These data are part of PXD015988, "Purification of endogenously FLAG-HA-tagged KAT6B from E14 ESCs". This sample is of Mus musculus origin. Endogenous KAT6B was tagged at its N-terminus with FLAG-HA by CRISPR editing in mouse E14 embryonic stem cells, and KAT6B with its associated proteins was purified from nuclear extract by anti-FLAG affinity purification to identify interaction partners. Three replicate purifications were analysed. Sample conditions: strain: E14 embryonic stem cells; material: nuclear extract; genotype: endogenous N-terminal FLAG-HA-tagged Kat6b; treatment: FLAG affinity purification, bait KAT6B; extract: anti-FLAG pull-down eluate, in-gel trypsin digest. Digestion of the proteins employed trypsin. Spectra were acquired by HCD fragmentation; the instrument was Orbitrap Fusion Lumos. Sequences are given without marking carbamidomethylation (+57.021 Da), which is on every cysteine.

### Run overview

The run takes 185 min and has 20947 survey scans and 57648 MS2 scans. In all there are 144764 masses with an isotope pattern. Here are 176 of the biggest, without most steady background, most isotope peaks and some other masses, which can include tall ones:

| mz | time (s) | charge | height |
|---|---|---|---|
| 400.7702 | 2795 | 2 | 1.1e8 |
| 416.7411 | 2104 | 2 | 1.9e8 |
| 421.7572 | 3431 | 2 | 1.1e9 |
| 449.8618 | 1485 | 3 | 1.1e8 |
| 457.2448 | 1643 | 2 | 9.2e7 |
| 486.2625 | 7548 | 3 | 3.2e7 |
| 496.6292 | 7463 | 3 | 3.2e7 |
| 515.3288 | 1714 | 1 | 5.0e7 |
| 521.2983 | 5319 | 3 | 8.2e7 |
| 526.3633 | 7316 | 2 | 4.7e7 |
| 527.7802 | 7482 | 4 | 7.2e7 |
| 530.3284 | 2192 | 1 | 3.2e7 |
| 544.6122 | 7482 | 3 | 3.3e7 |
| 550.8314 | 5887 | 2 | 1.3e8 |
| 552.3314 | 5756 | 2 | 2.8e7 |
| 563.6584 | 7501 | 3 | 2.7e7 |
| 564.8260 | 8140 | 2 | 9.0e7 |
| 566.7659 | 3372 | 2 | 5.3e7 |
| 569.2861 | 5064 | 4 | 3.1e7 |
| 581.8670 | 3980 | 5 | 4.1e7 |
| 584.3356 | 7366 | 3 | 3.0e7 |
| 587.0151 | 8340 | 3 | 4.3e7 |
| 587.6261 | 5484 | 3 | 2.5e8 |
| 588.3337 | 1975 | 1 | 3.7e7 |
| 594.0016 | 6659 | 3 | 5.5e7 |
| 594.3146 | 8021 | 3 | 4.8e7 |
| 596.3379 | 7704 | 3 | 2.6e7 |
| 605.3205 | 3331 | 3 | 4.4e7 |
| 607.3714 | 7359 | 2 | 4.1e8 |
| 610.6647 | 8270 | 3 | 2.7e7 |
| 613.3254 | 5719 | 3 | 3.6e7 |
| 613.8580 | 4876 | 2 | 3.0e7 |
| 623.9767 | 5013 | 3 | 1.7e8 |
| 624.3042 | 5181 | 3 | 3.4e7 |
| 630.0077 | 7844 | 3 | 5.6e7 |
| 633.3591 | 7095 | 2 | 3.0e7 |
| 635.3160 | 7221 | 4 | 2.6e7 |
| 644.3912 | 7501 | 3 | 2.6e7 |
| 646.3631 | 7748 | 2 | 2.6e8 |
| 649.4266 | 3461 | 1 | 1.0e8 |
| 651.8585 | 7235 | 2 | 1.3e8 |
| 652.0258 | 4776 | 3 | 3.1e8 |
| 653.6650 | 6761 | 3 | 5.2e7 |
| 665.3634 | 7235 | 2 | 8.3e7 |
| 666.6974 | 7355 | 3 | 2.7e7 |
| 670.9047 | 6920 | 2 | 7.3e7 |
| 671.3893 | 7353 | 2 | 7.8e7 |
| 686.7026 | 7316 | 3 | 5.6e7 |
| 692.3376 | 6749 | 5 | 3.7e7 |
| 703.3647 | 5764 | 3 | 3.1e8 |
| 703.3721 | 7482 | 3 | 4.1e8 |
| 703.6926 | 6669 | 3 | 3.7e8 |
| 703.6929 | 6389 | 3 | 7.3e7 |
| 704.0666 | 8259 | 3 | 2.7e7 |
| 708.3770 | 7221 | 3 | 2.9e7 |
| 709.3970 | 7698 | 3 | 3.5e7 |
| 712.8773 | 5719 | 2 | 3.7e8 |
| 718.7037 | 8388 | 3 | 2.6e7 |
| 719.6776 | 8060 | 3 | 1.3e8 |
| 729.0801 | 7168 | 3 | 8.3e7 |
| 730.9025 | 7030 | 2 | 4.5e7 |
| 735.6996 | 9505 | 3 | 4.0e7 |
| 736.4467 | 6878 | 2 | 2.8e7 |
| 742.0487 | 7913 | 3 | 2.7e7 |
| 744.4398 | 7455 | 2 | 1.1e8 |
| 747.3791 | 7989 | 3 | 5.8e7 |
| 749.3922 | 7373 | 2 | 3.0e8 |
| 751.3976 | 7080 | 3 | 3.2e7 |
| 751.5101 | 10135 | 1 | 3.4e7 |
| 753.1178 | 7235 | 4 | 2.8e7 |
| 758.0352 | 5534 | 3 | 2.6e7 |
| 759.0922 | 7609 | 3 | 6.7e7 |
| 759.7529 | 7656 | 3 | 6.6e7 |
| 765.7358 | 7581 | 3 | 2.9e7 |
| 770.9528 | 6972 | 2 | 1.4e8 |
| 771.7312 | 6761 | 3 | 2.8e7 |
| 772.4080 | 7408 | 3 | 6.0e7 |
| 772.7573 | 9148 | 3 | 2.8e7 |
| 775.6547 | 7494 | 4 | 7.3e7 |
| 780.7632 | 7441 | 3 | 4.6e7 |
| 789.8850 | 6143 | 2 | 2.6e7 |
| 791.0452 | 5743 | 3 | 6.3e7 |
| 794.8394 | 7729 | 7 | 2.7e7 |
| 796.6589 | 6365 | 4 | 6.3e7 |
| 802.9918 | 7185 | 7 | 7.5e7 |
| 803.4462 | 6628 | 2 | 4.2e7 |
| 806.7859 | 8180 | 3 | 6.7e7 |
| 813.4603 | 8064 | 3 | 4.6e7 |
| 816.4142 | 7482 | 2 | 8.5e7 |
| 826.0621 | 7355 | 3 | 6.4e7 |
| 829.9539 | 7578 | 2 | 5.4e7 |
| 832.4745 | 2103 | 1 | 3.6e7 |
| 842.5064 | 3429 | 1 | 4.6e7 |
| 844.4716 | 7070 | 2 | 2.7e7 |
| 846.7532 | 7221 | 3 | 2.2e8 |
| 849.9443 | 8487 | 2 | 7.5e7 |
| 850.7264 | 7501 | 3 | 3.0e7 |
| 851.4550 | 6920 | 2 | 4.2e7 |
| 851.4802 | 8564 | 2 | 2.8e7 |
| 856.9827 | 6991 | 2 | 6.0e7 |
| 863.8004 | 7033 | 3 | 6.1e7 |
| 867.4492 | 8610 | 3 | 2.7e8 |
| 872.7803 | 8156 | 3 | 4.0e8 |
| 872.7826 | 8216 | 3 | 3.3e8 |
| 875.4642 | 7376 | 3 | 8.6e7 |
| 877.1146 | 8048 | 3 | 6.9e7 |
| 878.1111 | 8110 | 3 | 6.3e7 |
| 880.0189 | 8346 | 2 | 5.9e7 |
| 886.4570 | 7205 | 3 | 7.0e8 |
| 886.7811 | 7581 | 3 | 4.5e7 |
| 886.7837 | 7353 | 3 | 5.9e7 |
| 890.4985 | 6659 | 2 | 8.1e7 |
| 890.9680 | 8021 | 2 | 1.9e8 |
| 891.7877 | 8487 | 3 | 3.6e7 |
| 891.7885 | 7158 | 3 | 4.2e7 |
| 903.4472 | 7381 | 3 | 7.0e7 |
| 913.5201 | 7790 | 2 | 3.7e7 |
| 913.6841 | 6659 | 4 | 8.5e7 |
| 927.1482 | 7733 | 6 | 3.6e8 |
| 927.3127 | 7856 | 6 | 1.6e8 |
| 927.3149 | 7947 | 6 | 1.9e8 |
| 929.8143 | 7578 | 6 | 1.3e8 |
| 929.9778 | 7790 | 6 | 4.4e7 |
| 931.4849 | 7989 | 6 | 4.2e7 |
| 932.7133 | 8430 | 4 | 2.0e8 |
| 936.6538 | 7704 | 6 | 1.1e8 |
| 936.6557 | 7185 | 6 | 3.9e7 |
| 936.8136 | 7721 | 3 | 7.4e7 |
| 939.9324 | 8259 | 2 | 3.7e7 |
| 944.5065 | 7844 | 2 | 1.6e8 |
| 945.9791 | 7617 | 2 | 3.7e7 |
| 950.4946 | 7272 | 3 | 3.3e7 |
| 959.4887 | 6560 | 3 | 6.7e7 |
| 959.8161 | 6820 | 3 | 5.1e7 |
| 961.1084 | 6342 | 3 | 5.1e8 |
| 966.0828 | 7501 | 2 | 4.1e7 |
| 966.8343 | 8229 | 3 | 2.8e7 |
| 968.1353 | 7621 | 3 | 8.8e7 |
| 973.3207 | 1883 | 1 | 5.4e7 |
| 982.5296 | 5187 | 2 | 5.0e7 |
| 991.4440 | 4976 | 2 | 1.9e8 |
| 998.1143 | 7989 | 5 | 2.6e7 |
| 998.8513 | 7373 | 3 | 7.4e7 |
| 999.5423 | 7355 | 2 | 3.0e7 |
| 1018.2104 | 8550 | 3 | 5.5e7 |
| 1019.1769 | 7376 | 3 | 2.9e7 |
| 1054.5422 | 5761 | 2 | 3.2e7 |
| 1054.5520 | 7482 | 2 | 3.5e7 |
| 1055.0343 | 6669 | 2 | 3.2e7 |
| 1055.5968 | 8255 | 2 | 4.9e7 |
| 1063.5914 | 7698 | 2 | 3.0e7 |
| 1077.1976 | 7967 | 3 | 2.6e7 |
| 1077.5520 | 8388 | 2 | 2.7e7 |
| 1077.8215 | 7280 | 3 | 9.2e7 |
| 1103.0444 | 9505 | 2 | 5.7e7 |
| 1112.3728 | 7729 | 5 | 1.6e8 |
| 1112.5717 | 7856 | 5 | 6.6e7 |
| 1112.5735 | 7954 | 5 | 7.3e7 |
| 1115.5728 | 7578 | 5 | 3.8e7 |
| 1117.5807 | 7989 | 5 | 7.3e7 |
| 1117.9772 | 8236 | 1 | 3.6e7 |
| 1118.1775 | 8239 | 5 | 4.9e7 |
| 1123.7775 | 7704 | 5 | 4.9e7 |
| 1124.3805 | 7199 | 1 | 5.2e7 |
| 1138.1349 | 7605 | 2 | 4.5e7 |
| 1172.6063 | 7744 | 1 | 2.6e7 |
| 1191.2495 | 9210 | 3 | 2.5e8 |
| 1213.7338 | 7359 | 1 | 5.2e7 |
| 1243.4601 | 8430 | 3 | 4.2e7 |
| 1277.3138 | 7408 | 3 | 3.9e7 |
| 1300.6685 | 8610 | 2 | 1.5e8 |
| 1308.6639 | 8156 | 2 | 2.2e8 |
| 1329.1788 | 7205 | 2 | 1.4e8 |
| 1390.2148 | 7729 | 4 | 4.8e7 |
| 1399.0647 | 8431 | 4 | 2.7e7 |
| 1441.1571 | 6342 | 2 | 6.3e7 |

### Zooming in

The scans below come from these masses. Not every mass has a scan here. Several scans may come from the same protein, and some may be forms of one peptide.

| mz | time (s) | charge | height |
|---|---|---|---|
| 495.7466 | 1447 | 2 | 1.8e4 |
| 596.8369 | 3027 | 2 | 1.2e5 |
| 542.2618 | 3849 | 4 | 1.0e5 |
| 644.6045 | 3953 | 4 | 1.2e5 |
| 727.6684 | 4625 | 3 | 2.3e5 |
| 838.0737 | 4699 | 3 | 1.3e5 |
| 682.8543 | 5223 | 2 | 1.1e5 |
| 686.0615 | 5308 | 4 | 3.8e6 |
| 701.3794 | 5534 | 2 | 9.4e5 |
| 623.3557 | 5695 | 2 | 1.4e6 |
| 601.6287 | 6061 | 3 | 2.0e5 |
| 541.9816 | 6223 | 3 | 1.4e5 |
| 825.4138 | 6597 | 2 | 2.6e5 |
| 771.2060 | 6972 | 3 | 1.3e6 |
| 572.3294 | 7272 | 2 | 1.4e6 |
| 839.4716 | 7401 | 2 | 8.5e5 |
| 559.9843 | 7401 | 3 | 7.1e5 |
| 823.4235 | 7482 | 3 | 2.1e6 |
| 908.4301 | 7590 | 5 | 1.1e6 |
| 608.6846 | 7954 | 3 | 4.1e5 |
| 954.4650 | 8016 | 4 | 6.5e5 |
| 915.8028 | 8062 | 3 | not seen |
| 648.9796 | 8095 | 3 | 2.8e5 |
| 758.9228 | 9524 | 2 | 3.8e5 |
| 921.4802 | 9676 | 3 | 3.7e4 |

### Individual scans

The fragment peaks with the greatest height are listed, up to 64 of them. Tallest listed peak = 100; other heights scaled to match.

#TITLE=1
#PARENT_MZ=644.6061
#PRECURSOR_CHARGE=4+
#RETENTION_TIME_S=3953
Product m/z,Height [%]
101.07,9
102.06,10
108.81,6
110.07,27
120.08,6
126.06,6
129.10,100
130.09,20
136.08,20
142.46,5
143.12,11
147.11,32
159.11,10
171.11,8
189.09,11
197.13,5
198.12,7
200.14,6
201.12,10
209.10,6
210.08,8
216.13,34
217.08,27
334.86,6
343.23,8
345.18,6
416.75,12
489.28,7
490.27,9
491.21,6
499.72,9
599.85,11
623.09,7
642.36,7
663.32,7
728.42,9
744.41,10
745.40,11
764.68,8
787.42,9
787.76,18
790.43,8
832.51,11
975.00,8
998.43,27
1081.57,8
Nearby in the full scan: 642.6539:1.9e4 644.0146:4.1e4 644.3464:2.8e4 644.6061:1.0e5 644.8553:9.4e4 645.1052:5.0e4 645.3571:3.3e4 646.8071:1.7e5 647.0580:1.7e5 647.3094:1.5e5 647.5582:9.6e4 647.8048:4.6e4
Interpreted peaks: 147.11 y1; 343.23 y3; 832.51 y8; 416.75 y8(2+); 744.41 y20(3+); 787.42 y21(3+); 216.13 b2; 345.18 b3; 1081.57 b19(2+); 129.10 y1-H2O; 130.09 y1-NH3; 198.12 b2-H2O; 101.07 immonium Q; 102.06 immonium E; 110.07 immonium H; 120.08 immonium F; 787.76 y21(3+) M+1
Likeliest peptide: SKEVINRPFTNESLQPHALAPVK - 0.90
Protein: Kinesin-like protein KIF22 (Kif22, Q3V300)

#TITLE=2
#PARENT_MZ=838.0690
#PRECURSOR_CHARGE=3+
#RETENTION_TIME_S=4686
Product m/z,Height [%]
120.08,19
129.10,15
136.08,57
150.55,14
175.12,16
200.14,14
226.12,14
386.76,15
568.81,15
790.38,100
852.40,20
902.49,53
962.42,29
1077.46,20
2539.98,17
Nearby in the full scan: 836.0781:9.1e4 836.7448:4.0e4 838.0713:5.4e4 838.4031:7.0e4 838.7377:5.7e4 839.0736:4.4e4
Interpreted peaks: 175.12 y1; 226.12 y3(2+); 790.38 y7; 962.42 y9; 1077.46 y10; 902.49 b10; 568.81 b12(2+); 120.08 b3-H2O(2+); 136.08 immonium Y
Likeliest peptide: KGATGATTTIYAVEADGDPNAGFER - 0.90
Protein: Chromodomain-helicase-DNA-binding protein 1 (Chd1, P40201)

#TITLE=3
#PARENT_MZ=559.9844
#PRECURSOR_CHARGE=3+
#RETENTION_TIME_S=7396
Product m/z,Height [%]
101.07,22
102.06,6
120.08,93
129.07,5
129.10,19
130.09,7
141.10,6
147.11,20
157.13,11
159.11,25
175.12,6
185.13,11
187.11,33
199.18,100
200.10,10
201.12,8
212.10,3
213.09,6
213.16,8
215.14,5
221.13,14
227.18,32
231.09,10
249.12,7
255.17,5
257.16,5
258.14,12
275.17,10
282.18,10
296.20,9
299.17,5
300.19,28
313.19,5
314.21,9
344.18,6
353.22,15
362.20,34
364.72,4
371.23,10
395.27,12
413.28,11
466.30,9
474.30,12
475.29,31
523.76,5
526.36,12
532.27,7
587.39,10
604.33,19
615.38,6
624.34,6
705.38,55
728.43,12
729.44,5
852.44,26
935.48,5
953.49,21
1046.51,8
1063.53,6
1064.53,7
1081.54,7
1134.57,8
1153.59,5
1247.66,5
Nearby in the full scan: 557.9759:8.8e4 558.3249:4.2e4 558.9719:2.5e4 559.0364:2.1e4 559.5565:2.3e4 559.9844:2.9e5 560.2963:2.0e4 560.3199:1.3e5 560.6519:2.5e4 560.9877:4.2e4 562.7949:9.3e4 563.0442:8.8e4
Interpreted peaks: 147.11 y1; 275.17 y2; 362.20 y3; 475.29 y4; 604.33 y5; 705.38 y6; 852.44 y7; 953.49 y8; 1081.54 y9; 227.18 b2; 314.21 b3; 413.28 b4; 526.36 b5; 129.10 y1-H2O; 130.09 y1-NH3; 257.16 y2-H2O; 258.14 y2-NH3; 344.18 y6-H2O(2+); 935.48 y8-H2O; 1063.53 y9-H2O; 1064.53 y9-NH3; 532.27 y9-H2O(2+); 1134.57 y10-H2O; 1247.66 y11-H2O; 624.34 y11-H2O(2+); 296.20 b3-H2O; 395.27 b4-H2O; 199.18 a2; 157.13 int LA-CO; 159.11 int SV-CO; 185.13 int LA; 187.11 int SV; 200.10 int AQ; 201.12 int LS; 213.16 int VL; 221.13 int TF-CO; 249.12 int TF; 282.18 int LSV-H2O; 300.19 int LSV; 313.19 int LAQ; 371.23 int SVLA; 101.07 immonium Q; 102.06 immonium E; 120.08 immonium F
Likeliest peptide: LLSVLAQTFTELSQK - 0.99
Protein: Midasin (Mdn1, A2ANY6)

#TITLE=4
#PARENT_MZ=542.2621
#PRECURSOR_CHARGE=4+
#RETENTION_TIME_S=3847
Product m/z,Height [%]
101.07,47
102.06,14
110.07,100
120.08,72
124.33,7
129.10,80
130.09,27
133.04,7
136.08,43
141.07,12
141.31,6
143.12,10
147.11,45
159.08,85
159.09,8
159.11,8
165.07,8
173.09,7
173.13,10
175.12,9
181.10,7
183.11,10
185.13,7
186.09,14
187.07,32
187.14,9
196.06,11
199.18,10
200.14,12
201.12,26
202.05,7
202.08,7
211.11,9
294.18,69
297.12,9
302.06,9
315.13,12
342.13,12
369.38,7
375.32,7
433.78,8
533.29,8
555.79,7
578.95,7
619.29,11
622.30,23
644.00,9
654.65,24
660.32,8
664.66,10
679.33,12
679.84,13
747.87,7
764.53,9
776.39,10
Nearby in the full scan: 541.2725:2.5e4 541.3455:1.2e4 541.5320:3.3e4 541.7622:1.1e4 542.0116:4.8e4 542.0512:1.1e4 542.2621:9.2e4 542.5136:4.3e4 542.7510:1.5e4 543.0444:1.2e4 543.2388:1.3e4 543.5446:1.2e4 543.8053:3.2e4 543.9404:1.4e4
Interpreted peaks: 147.11 y1; 294.18 y2; 679.33 y12(2+); 747.87 y13(2+); 660.32 y17(3+); 187.07 b2; 315.13 b3; 129.10 y1-H2O; 130.09 y1-NH3; 622.30 y11-NH3(2+); 297.12 b3-H2O; 159.08 a2; 101.07 immonium Q; 102.06 immonium E; 110.07 immonium H; 120.08 immonium F; 679.84 y12(2+) M+1
Likeliest peptide: DAQVQEHPSASHLENIDFK as its M+1 isotope - 0.90
Protein: Midasin (Mdn1, A2ANY6)

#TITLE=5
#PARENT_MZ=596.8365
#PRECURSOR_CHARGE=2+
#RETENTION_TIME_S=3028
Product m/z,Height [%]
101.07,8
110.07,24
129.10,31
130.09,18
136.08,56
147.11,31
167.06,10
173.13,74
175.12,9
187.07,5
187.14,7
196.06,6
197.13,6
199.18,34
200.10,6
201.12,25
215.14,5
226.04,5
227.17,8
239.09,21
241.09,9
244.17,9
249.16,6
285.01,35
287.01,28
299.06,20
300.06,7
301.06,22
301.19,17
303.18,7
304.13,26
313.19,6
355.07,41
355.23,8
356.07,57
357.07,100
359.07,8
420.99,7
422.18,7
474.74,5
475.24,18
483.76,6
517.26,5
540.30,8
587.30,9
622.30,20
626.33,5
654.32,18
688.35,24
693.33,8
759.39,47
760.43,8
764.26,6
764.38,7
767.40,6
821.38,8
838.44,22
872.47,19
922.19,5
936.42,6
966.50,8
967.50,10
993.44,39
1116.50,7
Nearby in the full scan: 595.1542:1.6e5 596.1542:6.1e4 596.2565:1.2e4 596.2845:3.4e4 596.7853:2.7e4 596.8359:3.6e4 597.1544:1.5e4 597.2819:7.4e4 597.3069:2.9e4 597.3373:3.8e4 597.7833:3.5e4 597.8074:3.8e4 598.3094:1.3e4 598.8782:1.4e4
Interpreted peaks: 147.11 y1; 244.17 y2; 301.19 y3; 517.26 y5; 654.32 y6; 767.40 y7; 838.44 y8; 966.50 y9; 483.76 y9(2+); 540.30 y10(2+); 227.17 b2; 355.23 b3; 129.10 y1-H2O; 130.09 y1-NH3; 474.74 y9-H2O(2+); 475.24 y9-NH3(2+); 760.43 b7-NH3; 199.18 a2; 101.07 immonium Q; 110.07 immonium H
Likeliest peptide: LLQALHTDGPK - 0.99
Protein: Midasin (Mdn1, A2ANY6)
Likely co-fragmented peptide: GTYLATFHQR [z=2] - 175.12 y1; 303.18 y2; 587.30 y4; 688.35 y5; 759.39 y6; 872.47 y7

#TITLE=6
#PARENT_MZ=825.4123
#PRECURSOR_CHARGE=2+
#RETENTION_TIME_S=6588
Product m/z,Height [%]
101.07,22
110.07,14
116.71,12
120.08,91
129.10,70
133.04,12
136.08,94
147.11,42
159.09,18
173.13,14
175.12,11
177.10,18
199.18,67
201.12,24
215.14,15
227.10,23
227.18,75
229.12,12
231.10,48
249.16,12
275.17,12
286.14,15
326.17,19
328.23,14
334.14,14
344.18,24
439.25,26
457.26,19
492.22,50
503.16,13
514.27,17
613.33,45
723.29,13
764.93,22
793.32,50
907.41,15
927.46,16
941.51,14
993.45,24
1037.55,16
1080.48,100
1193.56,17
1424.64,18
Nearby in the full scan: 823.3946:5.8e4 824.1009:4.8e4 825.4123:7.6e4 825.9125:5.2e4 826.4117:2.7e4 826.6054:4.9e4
Interpreted peaks: 147.11 y1; 275.17 y2; 492.22 y4; 793.32 y6; 993.45 y8; 1080.48 y9; 1193.56 y10; 227.18 b2; 328.23 b3; 457.26 b4; 129.10 y1-H2O; 439.25 b4-H2O; 199.18 a2; 173.13 int IS-CO; 201.12 int IS; 215.14 int LT; 231.10 int TE; 326.17 int LTE-H2O; 344.18 int LTE; 101.07 immonium Q; 133.04 immonium C(cam); 159.09 immonium W
Likeliest peptide: LLTEISSLWDGCQK - 0.99
Protein: Midasin (Mdn1, A2ANY6)

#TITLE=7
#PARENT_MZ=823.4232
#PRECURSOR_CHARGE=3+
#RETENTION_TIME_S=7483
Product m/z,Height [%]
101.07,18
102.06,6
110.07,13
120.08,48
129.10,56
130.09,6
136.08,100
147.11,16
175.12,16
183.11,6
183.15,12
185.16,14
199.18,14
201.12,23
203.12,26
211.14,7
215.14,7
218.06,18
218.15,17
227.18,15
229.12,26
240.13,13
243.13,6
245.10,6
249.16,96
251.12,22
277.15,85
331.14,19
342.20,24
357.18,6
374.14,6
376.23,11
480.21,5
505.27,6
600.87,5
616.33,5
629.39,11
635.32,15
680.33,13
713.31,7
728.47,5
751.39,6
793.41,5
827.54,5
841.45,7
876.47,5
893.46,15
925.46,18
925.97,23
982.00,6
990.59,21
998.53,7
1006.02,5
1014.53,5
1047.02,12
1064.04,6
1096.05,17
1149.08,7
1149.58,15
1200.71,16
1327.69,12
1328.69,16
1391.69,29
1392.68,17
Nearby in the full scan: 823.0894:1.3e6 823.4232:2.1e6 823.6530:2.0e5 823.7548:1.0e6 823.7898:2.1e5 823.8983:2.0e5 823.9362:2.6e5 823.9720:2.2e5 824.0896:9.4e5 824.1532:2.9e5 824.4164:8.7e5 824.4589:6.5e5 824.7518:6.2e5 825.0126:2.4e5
Interpreted peaks: 147.11 y1; 218.15 y2; 480.21 y4; 680.33 y6; 793.41 y7; 1391.69 y12; 925.46 y16(2+); 982.00 y17(2+); 1096.05 y19(2+); 277.15 b2; 376.23 b3; 505.27 b4; 129.10 y1-H2O; 130.09 y1-NH3; 201.12 y2-NH3; 616.33 y6-CH4SO; 1327.69 y12-CH4SO; 751.39 y13-H2O(2+); 893.46 y16-CH4SO(2+); 249.16 a2; 183.15 int PL-CO; 199.18 int LL-CO; 211.14 int PL; 215.14 int LT; 218.06 int GC; 227.18 int LL; 229.12 int VE; 243.13 int EL; 331.14 int LGC; 342.20 int LVE; 102.06 immonium E; 136.08 immonium Y; 925.97 y16(2+) M+1; 1328.69 y12-CH4SO M+1
Likeliest peptide: YLVELGCIKPLCDLLTVM(+15.99)DAK as its M+1 isotope - 0.99
Protein: Importin subunit alpha-5 (Kpna1, Q60960)

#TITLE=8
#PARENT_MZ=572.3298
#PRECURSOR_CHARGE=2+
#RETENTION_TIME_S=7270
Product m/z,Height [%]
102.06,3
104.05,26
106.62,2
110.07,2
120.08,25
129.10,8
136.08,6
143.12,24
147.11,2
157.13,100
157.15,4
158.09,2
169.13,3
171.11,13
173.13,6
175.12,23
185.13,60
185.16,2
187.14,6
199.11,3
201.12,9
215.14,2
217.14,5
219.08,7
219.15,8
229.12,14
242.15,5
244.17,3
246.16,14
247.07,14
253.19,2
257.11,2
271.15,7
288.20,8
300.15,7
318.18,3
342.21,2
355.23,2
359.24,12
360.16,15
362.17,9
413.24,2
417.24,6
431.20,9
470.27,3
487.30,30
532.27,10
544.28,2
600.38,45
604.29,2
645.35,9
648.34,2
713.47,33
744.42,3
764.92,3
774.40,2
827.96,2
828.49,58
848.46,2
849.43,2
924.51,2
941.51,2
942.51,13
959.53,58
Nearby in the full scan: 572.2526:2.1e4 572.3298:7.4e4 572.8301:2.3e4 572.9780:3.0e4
Interpreted peaks: 175.12 y1; 246.16 y2; 359.24 y3; 487.30 y4; 600.38 y5; 713.47 y6; 828.49 y7; 959.53 y8; 185.13 b2; 431.20 b4; 544.28 b5; 158.09 y1-NH3; 342.21 y3-NH3; 470.27 y4-NH3; 942.51 y8-NH3; 157.13 a2; 201.12 int DL-CO; 219.08 int MD-CO; 229.12 int DL; 242.15 int LQ; 247.07 int MD; 355.23 int LLQ; 360.16 int LMD; 104.05 immonium M
Likeliest peptide: ALMDLLQLAR - 0.99
Protein: Kinesin-like protein KIF22 (Kif22, Q3V300)
Likely co-fragmented peptide: AVFVDLEPTVIDEIR [z=3] - 171.11 b2; 288.20 y2; 318.18 b3; 417.24 y3; 532.27 b5; 645.35 y5; 744.42 y6

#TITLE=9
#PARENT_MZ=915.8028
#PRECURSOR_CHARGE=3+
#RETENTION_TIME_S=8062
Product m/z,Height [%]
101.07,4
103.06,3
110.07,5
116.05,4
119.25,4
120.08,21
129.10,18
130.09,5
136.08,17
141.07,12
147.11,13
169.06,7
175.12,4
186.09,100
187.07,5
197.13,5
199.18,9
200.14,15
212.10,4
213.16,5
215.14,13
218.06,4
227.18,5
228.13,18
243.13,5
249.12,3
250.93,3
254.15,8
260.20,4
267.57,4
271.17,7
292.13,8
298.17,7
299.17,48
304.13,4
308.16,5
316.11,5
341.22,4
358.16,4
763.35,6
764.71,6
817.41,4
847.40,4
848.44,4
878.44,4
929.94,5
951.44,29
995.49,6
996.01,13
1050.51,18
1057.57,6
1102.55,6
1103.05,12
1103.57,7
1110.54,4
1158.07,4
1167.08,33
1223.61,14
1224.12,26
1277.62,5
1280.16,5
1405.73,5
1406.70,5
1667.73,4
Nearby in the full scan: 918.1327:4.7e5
Interpreted peaks: 147.11 y1; 260.20 y2; 996.01 y17(2+); 1103.05 y19(2+); 1224.12 y21(2+); 186.09 b2; 299.17 b3; 129.10 y1-H2O; 130.09 y1-NH3; 847.40 y7-H2O; 169.06 b2-NH3; 271.17 a3; 341.22 int NIL; 358.16 int LED; 101.07 immonium Q
Likeliest peptide: ANILEDVNLDELKNLVSTQCSELK - 0.90
Protein: Midasin (Mdn1, A2ANY6)

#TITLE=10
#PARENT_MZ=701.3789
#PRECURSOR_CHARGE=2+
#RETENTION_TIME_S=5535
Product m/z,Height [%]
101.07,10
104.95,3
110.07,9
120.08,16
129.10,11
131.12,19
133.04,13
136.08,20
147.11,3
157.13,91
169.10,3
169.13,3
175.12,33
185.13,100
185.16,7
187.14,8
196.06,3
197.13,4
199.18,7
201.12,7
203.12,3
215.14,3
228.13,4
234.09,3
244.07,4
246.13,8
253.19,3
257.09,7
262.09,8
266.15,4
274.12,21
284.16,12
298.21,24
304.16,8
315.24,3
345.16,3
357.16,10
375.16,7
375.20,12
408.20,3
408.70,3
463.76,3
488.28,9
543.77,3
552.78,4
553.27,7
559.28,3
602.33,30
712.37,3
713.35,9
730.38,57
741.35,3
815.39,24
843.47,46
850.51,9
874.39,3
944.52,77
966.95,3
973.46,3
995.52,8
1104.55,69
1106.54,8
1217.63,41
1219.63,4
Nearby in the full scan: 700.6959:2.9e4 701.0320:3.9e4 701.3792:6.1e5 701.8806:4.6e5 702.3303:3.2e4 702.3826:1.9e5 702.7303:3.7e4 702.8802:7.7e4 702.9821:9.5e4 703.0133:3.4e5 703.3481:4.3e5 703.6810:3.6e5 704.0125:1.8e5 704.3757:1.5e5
Interpreted peaks: 175.12 y1; 304.16 y2; 375.20 y3; 488.28 y4; 602.33 y5; 730.38 y6; 843.47 y7; 944.52 y8; 1104.55 y9; 552.78 y9(2+); 1217.63 y10; 185.13 b2; 298.21 b3; 712.37 y6-H2O; 713.35 y6-NH3; 463.76 y8-H2O(2+); 543.77 y9-H2O(2+); 157.13 a2; 187.14 int TI-CO; 197.13 int TI-H2O; 215.14 int TI; 228.13 int NL; 234.09 int CT-CO; 244.07 int CT-H2O; 246.13 int LC-CO; 262.09 int CT; 274.12 int LC; 101.07 immonium Q; 133.04 immonium C(cam)
Likeliest peptide: AILCTIQNLAER - 0.99
Protein: Midasin (Mdn1, A2ANY6)

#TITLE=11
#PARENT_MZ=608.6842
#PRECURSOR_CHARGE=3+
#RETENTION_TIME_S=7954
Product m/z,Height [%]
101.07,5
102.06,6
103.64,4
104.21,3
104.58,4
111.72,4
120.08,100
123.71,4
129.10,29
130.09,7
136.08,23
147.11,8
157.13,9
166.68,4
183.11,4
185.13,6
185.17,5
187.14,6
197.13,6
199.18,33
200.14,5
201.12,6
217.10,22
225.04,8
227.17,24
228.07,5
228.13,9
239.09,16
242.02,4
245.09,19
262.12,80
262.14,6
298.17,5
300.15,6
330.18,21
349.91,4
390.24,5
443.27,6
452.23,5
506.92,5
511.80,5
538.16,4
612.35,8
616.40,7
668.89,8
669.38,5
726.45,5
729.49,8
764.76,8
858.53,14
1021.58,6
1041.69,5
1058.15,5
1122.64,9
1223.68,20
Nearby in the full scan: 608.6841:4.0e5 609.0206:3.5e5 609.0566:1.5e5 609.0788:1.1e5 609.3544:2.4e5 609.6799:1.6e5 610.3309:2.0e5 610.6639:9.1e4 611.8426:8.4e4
Interpreted peaks: 147.11 y1; 262.14 y2; 390.24 y3; 616.40 y5; 729.49 y6; 858.53 y7; 1021.58 y8; 1122.64 y9; 1223.68 y10; 612.35 y10(2+); 668.89 y11(2+); 262.12 b2; 129.10 y1-H2O; 130.09 y1-NH3; 245.09 b2-NH3; 199.18 int IL-CO; 200.14 int NI-CO; 227.17 int IL; 228.13 int NI; 102.06 immonium E; 120.08 immonium F; 136.08 immonium Y
Likeliest peptide: FNILLTTYEILLKDK - 0.90
Protein: Chromodomain-helicase-DNA-binding protein 1 (Chd1, P40201)

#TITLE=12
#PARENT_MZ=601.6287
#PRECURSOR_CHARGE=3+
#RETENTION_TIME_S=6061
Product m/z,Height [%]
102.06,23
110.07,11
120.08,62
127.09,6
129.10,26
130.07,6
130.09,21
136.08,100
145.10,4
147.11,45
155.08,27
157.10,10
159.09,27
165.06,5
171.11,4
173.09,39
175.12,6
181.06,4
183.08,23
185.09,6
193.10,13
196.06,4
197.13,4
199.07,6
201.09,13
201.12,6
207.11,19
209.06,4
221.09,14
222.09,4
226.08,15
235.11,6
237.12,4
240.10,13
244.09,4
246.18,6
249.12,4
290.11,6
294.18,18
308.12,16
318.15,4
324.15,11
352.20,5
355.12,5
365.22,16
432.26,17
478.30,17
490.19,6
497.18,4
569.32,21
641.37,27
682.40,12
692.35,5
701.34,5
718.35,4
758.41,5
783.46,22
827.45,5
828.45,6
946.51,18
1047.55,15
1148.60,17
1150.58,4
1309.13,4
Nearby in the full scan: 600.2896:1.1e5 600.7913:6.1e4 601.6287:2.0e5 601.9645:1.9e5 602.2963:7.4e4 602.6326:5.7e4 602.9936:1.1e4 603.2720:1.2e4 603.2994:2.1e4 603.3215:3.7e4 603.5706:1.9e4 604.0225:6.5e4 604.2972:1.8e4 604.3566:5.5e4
Interpreted peaks: 147.11 y1; 246.18 y2; 432.26 y3; 569.32 y4; 682.40 y5; 783.46 y6; 946.51 y7; 129.10 y1-H2O; 130.09 y1-NH3; 193.10 int GY-CO; 221.09 int GY; 249.12 int TF; 290.11 int SGY-H2O; 308.12 int SGY; 324.15 int HW; 352.20 int TIH; 102.06 immonium E; 110.07 immonium H; 120.08 immonium F; 136.08 immonium Y; 159.09 immonium W
Likeliest peptide: ASGYTFTEYTIHWVK - 0.99
Protein: Immunoglobulin heavy variable 1-62-2 (Ighv1-62-2, A0A0A6YXZ4)
Likely co-fragmented peptide: ENEWYLAFK [z=2] - 244.09 b2; 294.18 y2; 365.22 y3; 478.30 y4; 641.37 y5; 827.45 y6

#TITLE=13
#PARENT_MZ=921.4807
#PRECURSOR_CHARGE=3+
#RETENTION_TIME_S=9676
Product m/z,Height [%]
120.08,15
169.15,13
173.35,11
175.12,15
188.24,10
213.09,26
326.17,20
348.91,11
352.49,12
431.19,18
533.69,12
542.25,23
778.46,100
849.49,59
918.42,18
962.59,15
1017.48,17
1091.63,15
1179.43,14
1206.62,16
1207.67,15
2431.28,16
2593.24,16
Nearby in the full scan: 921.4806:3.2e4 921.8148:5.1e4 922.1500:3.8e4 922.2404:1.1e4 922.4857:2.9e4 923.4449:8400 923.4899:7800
Interpreted peaks: 175.12 y1; 778.46 y6; 849.49 y7; 962.59 y8; 1091.63 y9; 213.09 b2; 431.19 b4; 918.42 b9; 1017.48 b10; 326.17 int LPD; 542.25 int PDLTD; 120.08 immonium F
Likeliest peptide: DPAFLSSEAVLPDLTDELAPVFFLR - 0.90
Protein: DnaJ homolog subfamily C member 16 (Dnajc16, Q80TN4)

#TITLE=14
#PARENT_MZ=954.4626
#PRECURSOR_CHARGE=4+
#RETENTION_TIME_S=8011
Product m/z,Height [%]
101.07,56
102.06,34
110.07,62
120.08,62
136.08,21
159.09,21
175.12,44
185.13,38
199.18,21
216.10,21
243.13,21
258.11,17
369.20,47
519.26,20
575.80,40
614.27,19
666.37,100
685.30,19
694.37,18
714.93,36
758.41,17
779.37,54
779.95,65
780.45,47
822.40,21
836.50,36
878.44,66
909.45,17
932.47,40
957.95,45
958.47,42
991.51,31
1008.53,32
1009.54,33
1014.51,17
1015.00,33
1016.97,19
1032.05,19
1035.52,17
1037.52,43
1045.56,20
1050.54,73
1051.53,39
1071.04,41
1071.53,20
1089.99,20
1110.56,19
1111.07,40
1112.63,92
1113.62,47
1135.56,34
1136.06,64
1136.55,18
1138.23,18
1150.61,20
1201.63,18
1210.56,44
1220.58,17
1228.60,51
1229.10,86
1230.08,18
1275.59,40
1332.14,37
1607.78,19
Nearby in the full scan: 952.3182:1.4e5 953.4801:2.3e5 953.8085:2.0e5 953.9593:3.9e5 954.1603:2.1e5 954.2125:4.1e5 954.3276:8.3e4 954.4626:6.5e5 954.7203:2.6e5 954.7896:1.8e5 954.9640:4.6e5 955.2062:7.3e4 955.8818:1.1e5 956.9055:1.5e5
Interpreted peaks: 175.12 y1; 369.20 y3; 666.37 y6; 1050.54 y10; 1210.56 y11; 1089.99 y18(2+); 1275.59 y21(2+); 1332.14 y22(2+); 694.37 b6; 909.45 b8; 1037.52 b9; 519.26 b9(2+); 1150.61 b10; 575.80 b10(2+); 101.07 immonium Q; 102.06 immonium E; 110.07 immonium H; 120.08 immonium F; 159.09 immonium W
Likeliest peptide: LQHLAMQSQILLEQ(+0.98)FSWLFQCCPSAEPTVGHR as its M+2 isotope - 0.75; else LQHLAMQSQILLEQFSWLFQ(+0.98)CCPSAEPTVGHR as its M+2 isotope - 0.10; else LQHLAMQSQILLEQFSWLFQCCPSAEPTVGHR as its M+3 isotope - 0.05
The extra dalton could be deamidation or an isotope peak.
Protein: Midasin (Mdn1, A2ANY6)

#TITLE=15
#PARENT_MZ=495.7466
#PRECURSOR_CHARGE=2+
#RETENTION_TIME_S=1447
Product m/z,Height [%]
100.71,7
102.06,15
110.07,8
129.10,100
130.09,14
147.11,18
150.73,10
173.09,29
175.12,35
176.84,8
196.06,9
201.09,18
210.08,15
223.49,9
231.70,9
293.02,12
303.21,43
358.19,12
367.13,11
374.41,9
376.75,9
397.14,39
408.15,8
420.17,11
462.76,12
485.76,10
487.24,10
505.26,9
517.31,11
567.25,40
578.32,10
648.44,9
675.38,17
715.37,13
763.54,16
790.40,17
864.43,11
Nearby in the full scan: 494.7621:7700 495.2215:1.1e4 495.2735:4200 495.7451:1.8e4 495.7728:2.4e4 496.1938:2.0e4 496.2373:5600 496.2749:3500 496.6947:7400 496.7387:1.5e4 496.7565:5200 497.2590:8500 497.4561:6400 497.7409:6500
Interpreted peaks: 175.12 y1; 303.21 y2; 517.31 y4; 675.38 y6; 790.40 y7; 201.09 b2; 173.09 a2; 487.24 p-NH3(2+); 102.06 immonium E
Likeliest peptide: AEDSAVDKR - 0.99
Protein: Midasin (Mdn1, A2ANY6)

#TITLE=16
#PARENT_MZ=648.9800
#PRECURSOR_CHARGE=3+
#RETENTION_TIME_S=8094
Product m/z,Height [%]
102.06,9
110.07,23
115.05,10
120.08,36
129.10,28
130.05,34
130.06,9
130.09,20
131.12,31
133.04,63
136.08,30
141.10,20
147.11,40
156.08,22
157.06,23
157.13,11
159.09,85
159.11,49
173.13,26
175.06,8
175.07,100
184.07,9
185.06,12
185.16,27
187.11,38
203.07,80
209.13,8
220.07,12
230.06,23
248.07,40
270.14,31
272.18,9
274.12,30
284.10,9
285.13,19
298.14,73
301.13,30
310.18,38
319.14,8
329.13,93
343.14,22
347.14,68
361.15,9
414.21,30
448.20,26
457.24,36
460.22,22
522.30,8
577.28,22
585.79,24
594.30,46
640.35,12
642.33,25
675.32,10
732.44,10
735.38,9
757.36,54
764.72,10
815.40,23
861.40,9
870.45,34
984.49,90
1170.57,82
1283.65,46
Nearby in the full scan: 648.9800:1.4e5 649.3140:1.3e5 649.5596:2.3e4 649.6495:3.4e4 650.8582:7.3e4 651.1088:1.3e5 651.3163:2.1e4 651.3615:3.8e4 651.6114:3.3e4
Interpreted peaks: 147.11 y1; 310.18 y2; 457.24 y3; 594.30 y4; 757.36 y5; 870.45 y6; 984.49 y7; 1170.57 y8; 585.79 y8(2+); 1283.65 y9; 642.33 y9(2+); 735.38 y11(2+); 815.40 y12(2+); 203.07 b2; 129.10 y1-H2O; 130.09 y1-NH3; 577.28 y4-NH3; 185.06 b2-H2O; 298.14 b3-H2O; 175.07 a2; 159.11 int SV-CO; 187.11 int SV; 220.07 int CS-CO; 230.06 int CS-H2O; 248.07 int CS; 274.12 int LC; 285.13 int HF; 301.13 int WN; 329.13 int CSV-H2O; 343.14 int SLC-H2O; 347.14 int CSV; 361.15 int SLC; 414.21 int LWN; 448.20 int YHF; 460.22 int LCSV; 110.07 immonium H; 120.08 immonium F; 133.04 immonium C(cam); 136.08 immonium Y; 159.09 immonium W
Likeliest peptide: DSLCSVLWNLYHFYK - 0.99
Protein: Midasin (Mdn1, A2ANY6)

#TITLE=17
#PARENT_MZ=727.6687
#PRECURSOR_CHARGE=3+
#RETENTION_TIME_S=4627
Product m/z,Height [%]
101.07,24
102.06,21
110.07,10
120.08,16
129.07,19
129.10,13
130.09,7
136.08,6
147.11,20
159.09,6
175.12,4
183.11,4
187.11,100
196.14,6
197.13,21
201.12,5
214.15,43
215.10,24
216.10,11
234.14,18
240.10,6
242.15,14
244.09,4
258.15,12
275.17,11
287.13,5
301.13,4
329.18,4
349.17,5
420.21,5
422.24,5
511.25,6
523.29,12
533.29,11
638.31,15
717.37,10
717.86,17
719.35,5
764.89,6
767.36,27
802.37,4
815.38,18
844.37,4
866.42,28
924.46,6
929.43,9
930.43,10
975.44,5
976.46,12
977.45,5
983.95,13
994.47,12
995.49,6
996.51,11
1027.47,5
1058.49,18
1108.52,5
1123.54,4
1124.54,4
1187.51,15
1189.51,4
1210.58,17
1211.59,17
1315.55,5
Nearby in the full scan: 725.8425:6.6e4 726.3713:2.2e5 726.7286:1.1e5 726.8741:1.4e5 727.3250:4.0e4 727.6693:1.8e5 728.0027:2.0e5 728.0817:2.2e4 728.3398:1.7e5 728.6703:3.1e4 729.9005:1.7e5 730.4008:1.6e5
Interpreted peaks: 147.11 y1; 275.17 y2; 422.24 y3; 523.29 y4; 638.31 y5; 767.36 y6; 866.42 y7; 994.47 y8; 1123.54 y9; 983.95 y16(2+); 215.10 b2; 287.13 b5(2+); 815.38 b7; 929.43 b8; 1058.49 b9; 1187.51 b10; 129.10 y1-H2O; 130.09 y1-NH3; 258.15 y2-NH3; 976.46 y8-H2O; 977.45 y8-NH3; 975.44 y16-NH3(2+); 187.11 a2; 216.10 int EN-CO; 244.09 int EN; 101.07 immonium Q; 102.06 immonium E; 120.08 immonium F; 930.43 b8 M+1; 1124.54 y9 M+1
Likeliest peptide: DVSDRIENEEQVEDTFQK - 0.99
Protein: Midasin (Mdn1, A2ANY6)
Likely co-fragmented peptide: QISQAYEVLADSK [z=2] - 234.14 y2; 242.15 b2; 329.18 b3; 349.17 y3; 420.21 y4; 533.29 y5; 924.46 y8; 1210.58 y11

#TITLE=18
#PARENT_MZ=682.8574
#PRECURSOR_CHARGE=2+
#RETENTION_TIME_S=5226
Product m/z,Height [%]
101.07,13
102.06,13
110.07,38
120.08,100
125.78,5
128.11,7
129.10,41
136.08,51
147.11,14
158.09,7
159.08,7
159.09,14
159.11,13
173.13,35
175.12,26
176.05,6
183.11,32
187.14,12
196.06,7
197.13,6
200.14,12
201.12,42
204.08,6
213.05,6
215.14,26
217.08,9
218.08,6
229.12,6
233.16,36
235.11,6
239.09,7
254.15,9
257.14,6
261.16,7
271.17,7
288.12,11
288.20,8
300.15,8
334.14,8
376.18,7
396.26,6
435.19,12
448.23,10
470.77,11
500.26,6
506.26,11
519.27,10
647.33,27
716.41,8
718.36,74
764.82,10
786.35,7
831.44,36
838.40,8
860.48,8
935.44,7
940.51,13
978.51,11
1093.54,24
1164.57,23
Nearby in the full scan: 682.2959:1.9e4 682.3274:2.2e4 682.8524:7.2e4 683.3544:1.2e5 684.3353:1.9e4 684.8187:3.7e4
Interpreted peaks: 175.12 y1; 288.20 y2; 448.23 y3; 519.27 y4; 647.33 y5; 831.44 y7; 978.51 y8; 1093.54 y9; 1164.57 y10; 201.12 b2; 718.36 b7; 158.09 y1-NH3; 271.17 y2-NH3; 183.11 b2-H2O; 254.15 b3-H2O; 173.13 a2; 233.16 int FI-CO; 261.16 int FI; 288.12 int TAD; 334.14 int ADF; 376.18 int DFI; 435.19 int TADF; 101.07 immonium Q; 120.08 immonium F
Likeliest peptide: VTADFIAQACLR - 0.90
Protein: Midasin (Mdn1, A2ANY6)

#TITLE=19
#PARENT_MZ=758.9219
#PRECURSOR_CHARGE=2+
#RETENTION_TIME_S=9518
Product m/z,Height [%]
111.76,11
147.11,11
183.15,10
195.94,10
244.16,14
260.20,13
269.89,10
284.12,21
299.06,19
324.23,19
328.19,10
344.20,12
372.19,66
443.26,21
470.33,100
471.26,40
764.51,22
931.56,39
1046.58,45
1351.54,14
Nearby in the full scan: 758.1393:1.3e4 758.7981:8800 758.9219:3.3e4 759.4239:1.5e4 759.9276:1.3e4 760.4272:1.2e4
Interpreted peaks: 147.11 y1; 260.20 y2; 470.33 y4; 931.56 y8; 1046.58 y9; 372.19 b3; 471.26 b4; 344.20 a3; 443.26 a4; 324.23 int PIL; 328.19 int LVD
Likeliest peptide: (-17.03)-QFLVDSVFQPILK - 0.99
Protein: Midasin (Mdn1, A2ANY6)

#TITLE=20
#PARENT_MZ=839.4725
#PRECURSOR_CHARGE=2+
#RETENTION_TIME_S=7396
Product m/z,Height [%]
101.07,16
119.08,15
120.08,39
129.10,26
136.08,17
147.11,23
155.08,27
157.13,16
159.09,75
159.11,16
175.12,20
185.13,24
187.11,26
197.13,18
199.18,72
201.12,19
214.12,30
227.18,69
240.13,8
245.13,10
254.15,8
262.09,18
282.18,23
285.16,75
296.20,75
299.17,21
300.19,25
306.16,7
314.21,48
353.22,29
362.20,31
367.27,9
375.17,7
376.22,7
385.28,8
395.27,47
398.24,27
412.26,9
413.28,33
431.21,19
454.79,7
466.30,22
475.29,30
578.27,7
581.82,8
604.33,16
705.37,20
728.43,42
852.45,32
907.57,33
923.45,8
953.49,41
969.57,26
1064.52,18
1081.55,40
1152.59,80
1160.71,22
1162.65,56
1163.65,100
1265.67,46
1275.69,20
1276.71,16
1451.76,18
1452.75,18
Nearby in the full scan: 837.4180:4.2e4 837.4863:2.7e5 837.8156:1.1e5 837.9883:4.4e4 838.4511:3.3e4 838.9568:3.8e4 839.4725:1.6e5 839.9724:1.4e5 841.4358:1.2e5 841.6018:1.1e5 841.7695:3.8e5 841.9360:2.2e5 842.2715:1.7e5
The same neutral mass as scan 3, in a different charge state and at about the same time. Recurring here: that scan's y1, y3, y4, y5, y6, y7, y8 and y9.
Interpreted peaks: 147.11 y1; 362.20 y3; 475.29 y4; 604.33 y5; 705.37 y6; 852.45 y7; 953.49 y8; 1081.55 y9; 1152.59 y10; 1265.67 y11; 1451.76 y13; 227.18 b2; 314.21 b3; 413.28 b4; 129.10 y1-H2O; 1064.52 y9-NH3; 296.20 b3-H2O; 395.27 b4-H2O; 199.18 a2; 385.28 a4; 157.13 int LA-CO; 159.11 int SV-CO; 185.13 int LA; 187.11 int SV; 201.12 int LS; 282.18 int LSV-H2O; 300.19 int LSV; 412.26 int VLAQ; 101.07 immonium Q; 120.08 immonium F; 1452.75 y13 M+1
Likeliest peptide: LLSVLAQTFTELSQK - 0.99
Protein: Midasin (Mdn1, A2ANY6)

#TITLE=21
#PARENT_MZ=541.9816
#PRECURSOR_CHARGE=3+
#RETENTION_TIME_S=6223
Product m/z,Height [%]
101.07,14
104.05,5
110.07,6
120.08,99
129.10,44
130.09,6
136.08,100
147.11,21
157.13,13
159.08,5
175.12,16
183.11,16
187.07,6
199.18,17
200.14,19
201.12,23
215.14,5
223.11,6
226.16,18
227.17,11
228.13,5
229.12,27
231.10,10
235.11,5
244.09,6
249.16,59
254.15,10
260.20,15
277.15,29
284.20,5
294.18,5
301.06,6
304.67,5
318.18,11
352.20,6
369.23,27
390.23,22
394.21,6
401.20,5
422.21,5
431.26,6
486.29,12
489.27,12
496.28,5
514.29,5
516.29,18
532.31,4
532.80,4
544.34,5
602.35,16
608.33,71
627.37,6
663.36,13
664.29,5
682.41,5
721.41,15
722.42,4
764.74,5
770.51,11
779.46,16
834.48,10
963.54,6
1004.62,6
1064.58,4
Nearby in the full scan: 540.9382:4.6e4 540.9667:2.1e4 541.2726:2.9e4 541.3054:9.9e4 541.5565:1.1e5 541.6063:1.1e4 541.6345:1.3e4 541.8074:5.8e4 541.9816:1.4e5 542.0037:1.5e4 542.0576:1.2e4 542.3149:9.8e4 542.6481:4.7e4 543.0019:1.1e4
Interpreted peaks: 175.12 y1; 608.33 y5; 304.67 y5(2+); 721.41 y6; 834.48 y7; 963.54 y8; 1064.58 y9; 532.80 y9(2+); 277.15 b2; 390.23 b3; 722.42 y13-NH3(2+); 249.16 a2; 284.20 int LLG; 401.20 int GLTE; 101.07 immonium Q; 110.07 immonium H; 136.08 immonium Y
Likeliest peptide: YLLGLTELLPAHQR - 0.90
Protein: Midasin (Mdn1, A2ANY6)

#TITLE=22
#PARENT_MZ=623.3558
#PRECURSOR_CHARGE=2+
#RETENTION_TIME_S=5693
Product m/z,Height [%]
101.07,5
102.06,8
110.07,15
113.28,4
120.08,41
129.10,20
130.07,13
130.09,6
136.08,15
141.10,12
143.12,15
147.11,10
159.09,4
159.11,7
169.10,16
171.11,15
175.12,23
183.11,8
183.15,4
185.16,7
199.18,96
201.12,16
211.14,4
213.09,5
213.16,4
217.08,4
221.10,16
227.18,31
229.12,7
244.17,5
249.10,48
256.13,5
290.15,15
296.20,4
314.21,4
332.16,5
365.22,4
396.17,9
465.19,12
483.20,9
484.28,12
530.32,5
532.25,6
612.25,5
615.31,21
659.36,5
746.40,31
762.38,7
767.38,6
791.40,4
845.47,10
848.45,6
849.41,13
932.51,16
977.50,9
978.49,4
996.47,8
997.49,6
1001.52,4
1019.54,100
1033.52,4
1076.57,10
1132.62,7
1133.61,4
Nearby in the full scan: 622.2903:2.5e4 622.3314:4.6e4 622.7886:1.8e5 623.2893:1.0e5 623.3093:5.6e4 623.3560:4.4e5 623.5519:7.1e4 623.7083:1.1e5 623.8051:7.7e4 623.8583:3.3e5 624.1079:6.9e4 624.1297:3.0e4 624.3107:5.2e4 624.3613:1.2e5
Interpreted peaks: 175.12 y1; 530.32 y4; 746.40 y6; 845.47 y7; 932.51 y8; 1019.54 y9; 1132.62 y10; 227.18 b2; 314.21 b3; 1001.52 y9-H2O; 296.20 b3-H2O; 199.18 a2; 102.06 immonium E
Likeliest peptide: IISSVSELLER - 0.99
Protein: Midasin (Mdn1, A2ANY6)

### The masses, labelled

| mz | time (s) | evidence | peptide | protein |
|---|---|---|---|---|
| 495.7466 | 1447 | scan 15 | AEDSAVDKR | Mdn1 |
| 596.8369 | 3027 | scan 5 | LLQALHTDGPK | Mdn1 |
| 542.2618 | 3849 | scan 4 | DAQVQEHPSASHLENIDFK as its M+1 isotope | Mdn1 |
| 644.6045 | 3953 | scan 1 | SKEVINRPFTNESLQPHALAPVK | Kif22 |
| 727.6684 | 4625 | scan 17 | DVSDRIENEEQVEDTFQK | Mdn1 |
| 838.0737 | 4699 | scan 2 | KGATGATTTIYAVEADGDPNAGFER | Chd1 |
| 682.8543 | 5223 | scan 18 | VTADFIAQACLR | Mdn1 |
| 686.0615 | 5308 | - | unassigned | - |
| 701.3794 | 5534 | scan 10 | AILCTIQNLAER | Mdn1 |
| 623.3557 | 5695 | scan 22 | IISSVSELLER | Mdn1 |
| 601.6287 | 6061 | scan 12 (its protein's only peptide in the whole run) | ASGYTFTEYTIHWVK | Ighv1-62-2 (rests on one peptide) |
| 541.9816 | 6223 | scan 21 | YLLGLTELLPAHQR | Mdn1 |
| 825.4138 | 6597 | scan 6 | LLTEISSLWDGCQK | Mdn1 |
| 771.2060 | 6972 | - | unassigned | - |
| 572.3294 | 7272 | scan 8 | ALMDLLQLAR | Kif22 |
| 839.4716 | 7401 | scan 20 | LLSVLAQTFTELSQK | Mdn1 |
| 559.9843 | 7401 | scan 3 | LLSVLAQTFTELSQK | Mdn1 |
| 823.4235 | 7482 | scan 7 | YLVELGCIKPLCDLLTVM(+15.99)DAK as its M+1 isotope | Kpna1 |
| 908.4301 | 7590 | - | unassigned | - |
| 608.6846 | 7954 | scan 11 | FNILLTTYEILLKDK | Chd1 |
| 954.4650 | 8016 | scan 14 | LQHLAMQSQILLEQ(+0.98)FSWLFQCCPSAEPTVGHR as its M+2 isotope (uncertain) | Mdn1 |
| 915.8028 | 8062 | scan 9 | ANILEDVNLDELKNLVSTQCSELK | Mdn1 |
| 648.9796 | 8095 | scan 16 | DSLCSVLWNLYHFYK | Mdn1 |
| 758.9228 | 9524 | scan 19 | (-17.03)-QFLVDSVFQPILK | Mdn1 |
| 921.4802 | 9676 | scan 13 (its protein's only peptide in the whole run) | DPAFLSSEAVLPDLTDELAPVFFLR | Dnajc16 (rests on one peptide) |

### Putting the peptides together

- Scans 1 and 8: 2 peptides of Kinesin-like protein KIF22 (Kif22, Q3V300). These scans cover residues 145-154 and 360-382 of its 660 residues.
- Scans 2 and 11: 2 peptides of Chromodomain-helicase-DNA-binding protein 1 (Chd1, P40201). These scans cover residues 283-307 and 584-598 of its 1711 residues.
- Scans 3, 4, 5, 6, 9, 10, 14, 15, 16, 17, 18, 19, 20, 21 and 22: 14 peptides of Midasin (Mdn1, A2ANY6). These scans cover residues 2866-2889, 2939-2950, 3134-3147, 3342-3352, 3898-3912, 4172-4185, 4281-4331, 4504-4515, 4520-4528, 4570-4580, 4634-4648, 4684-4701 and 5260-5272 of its 5589 residues.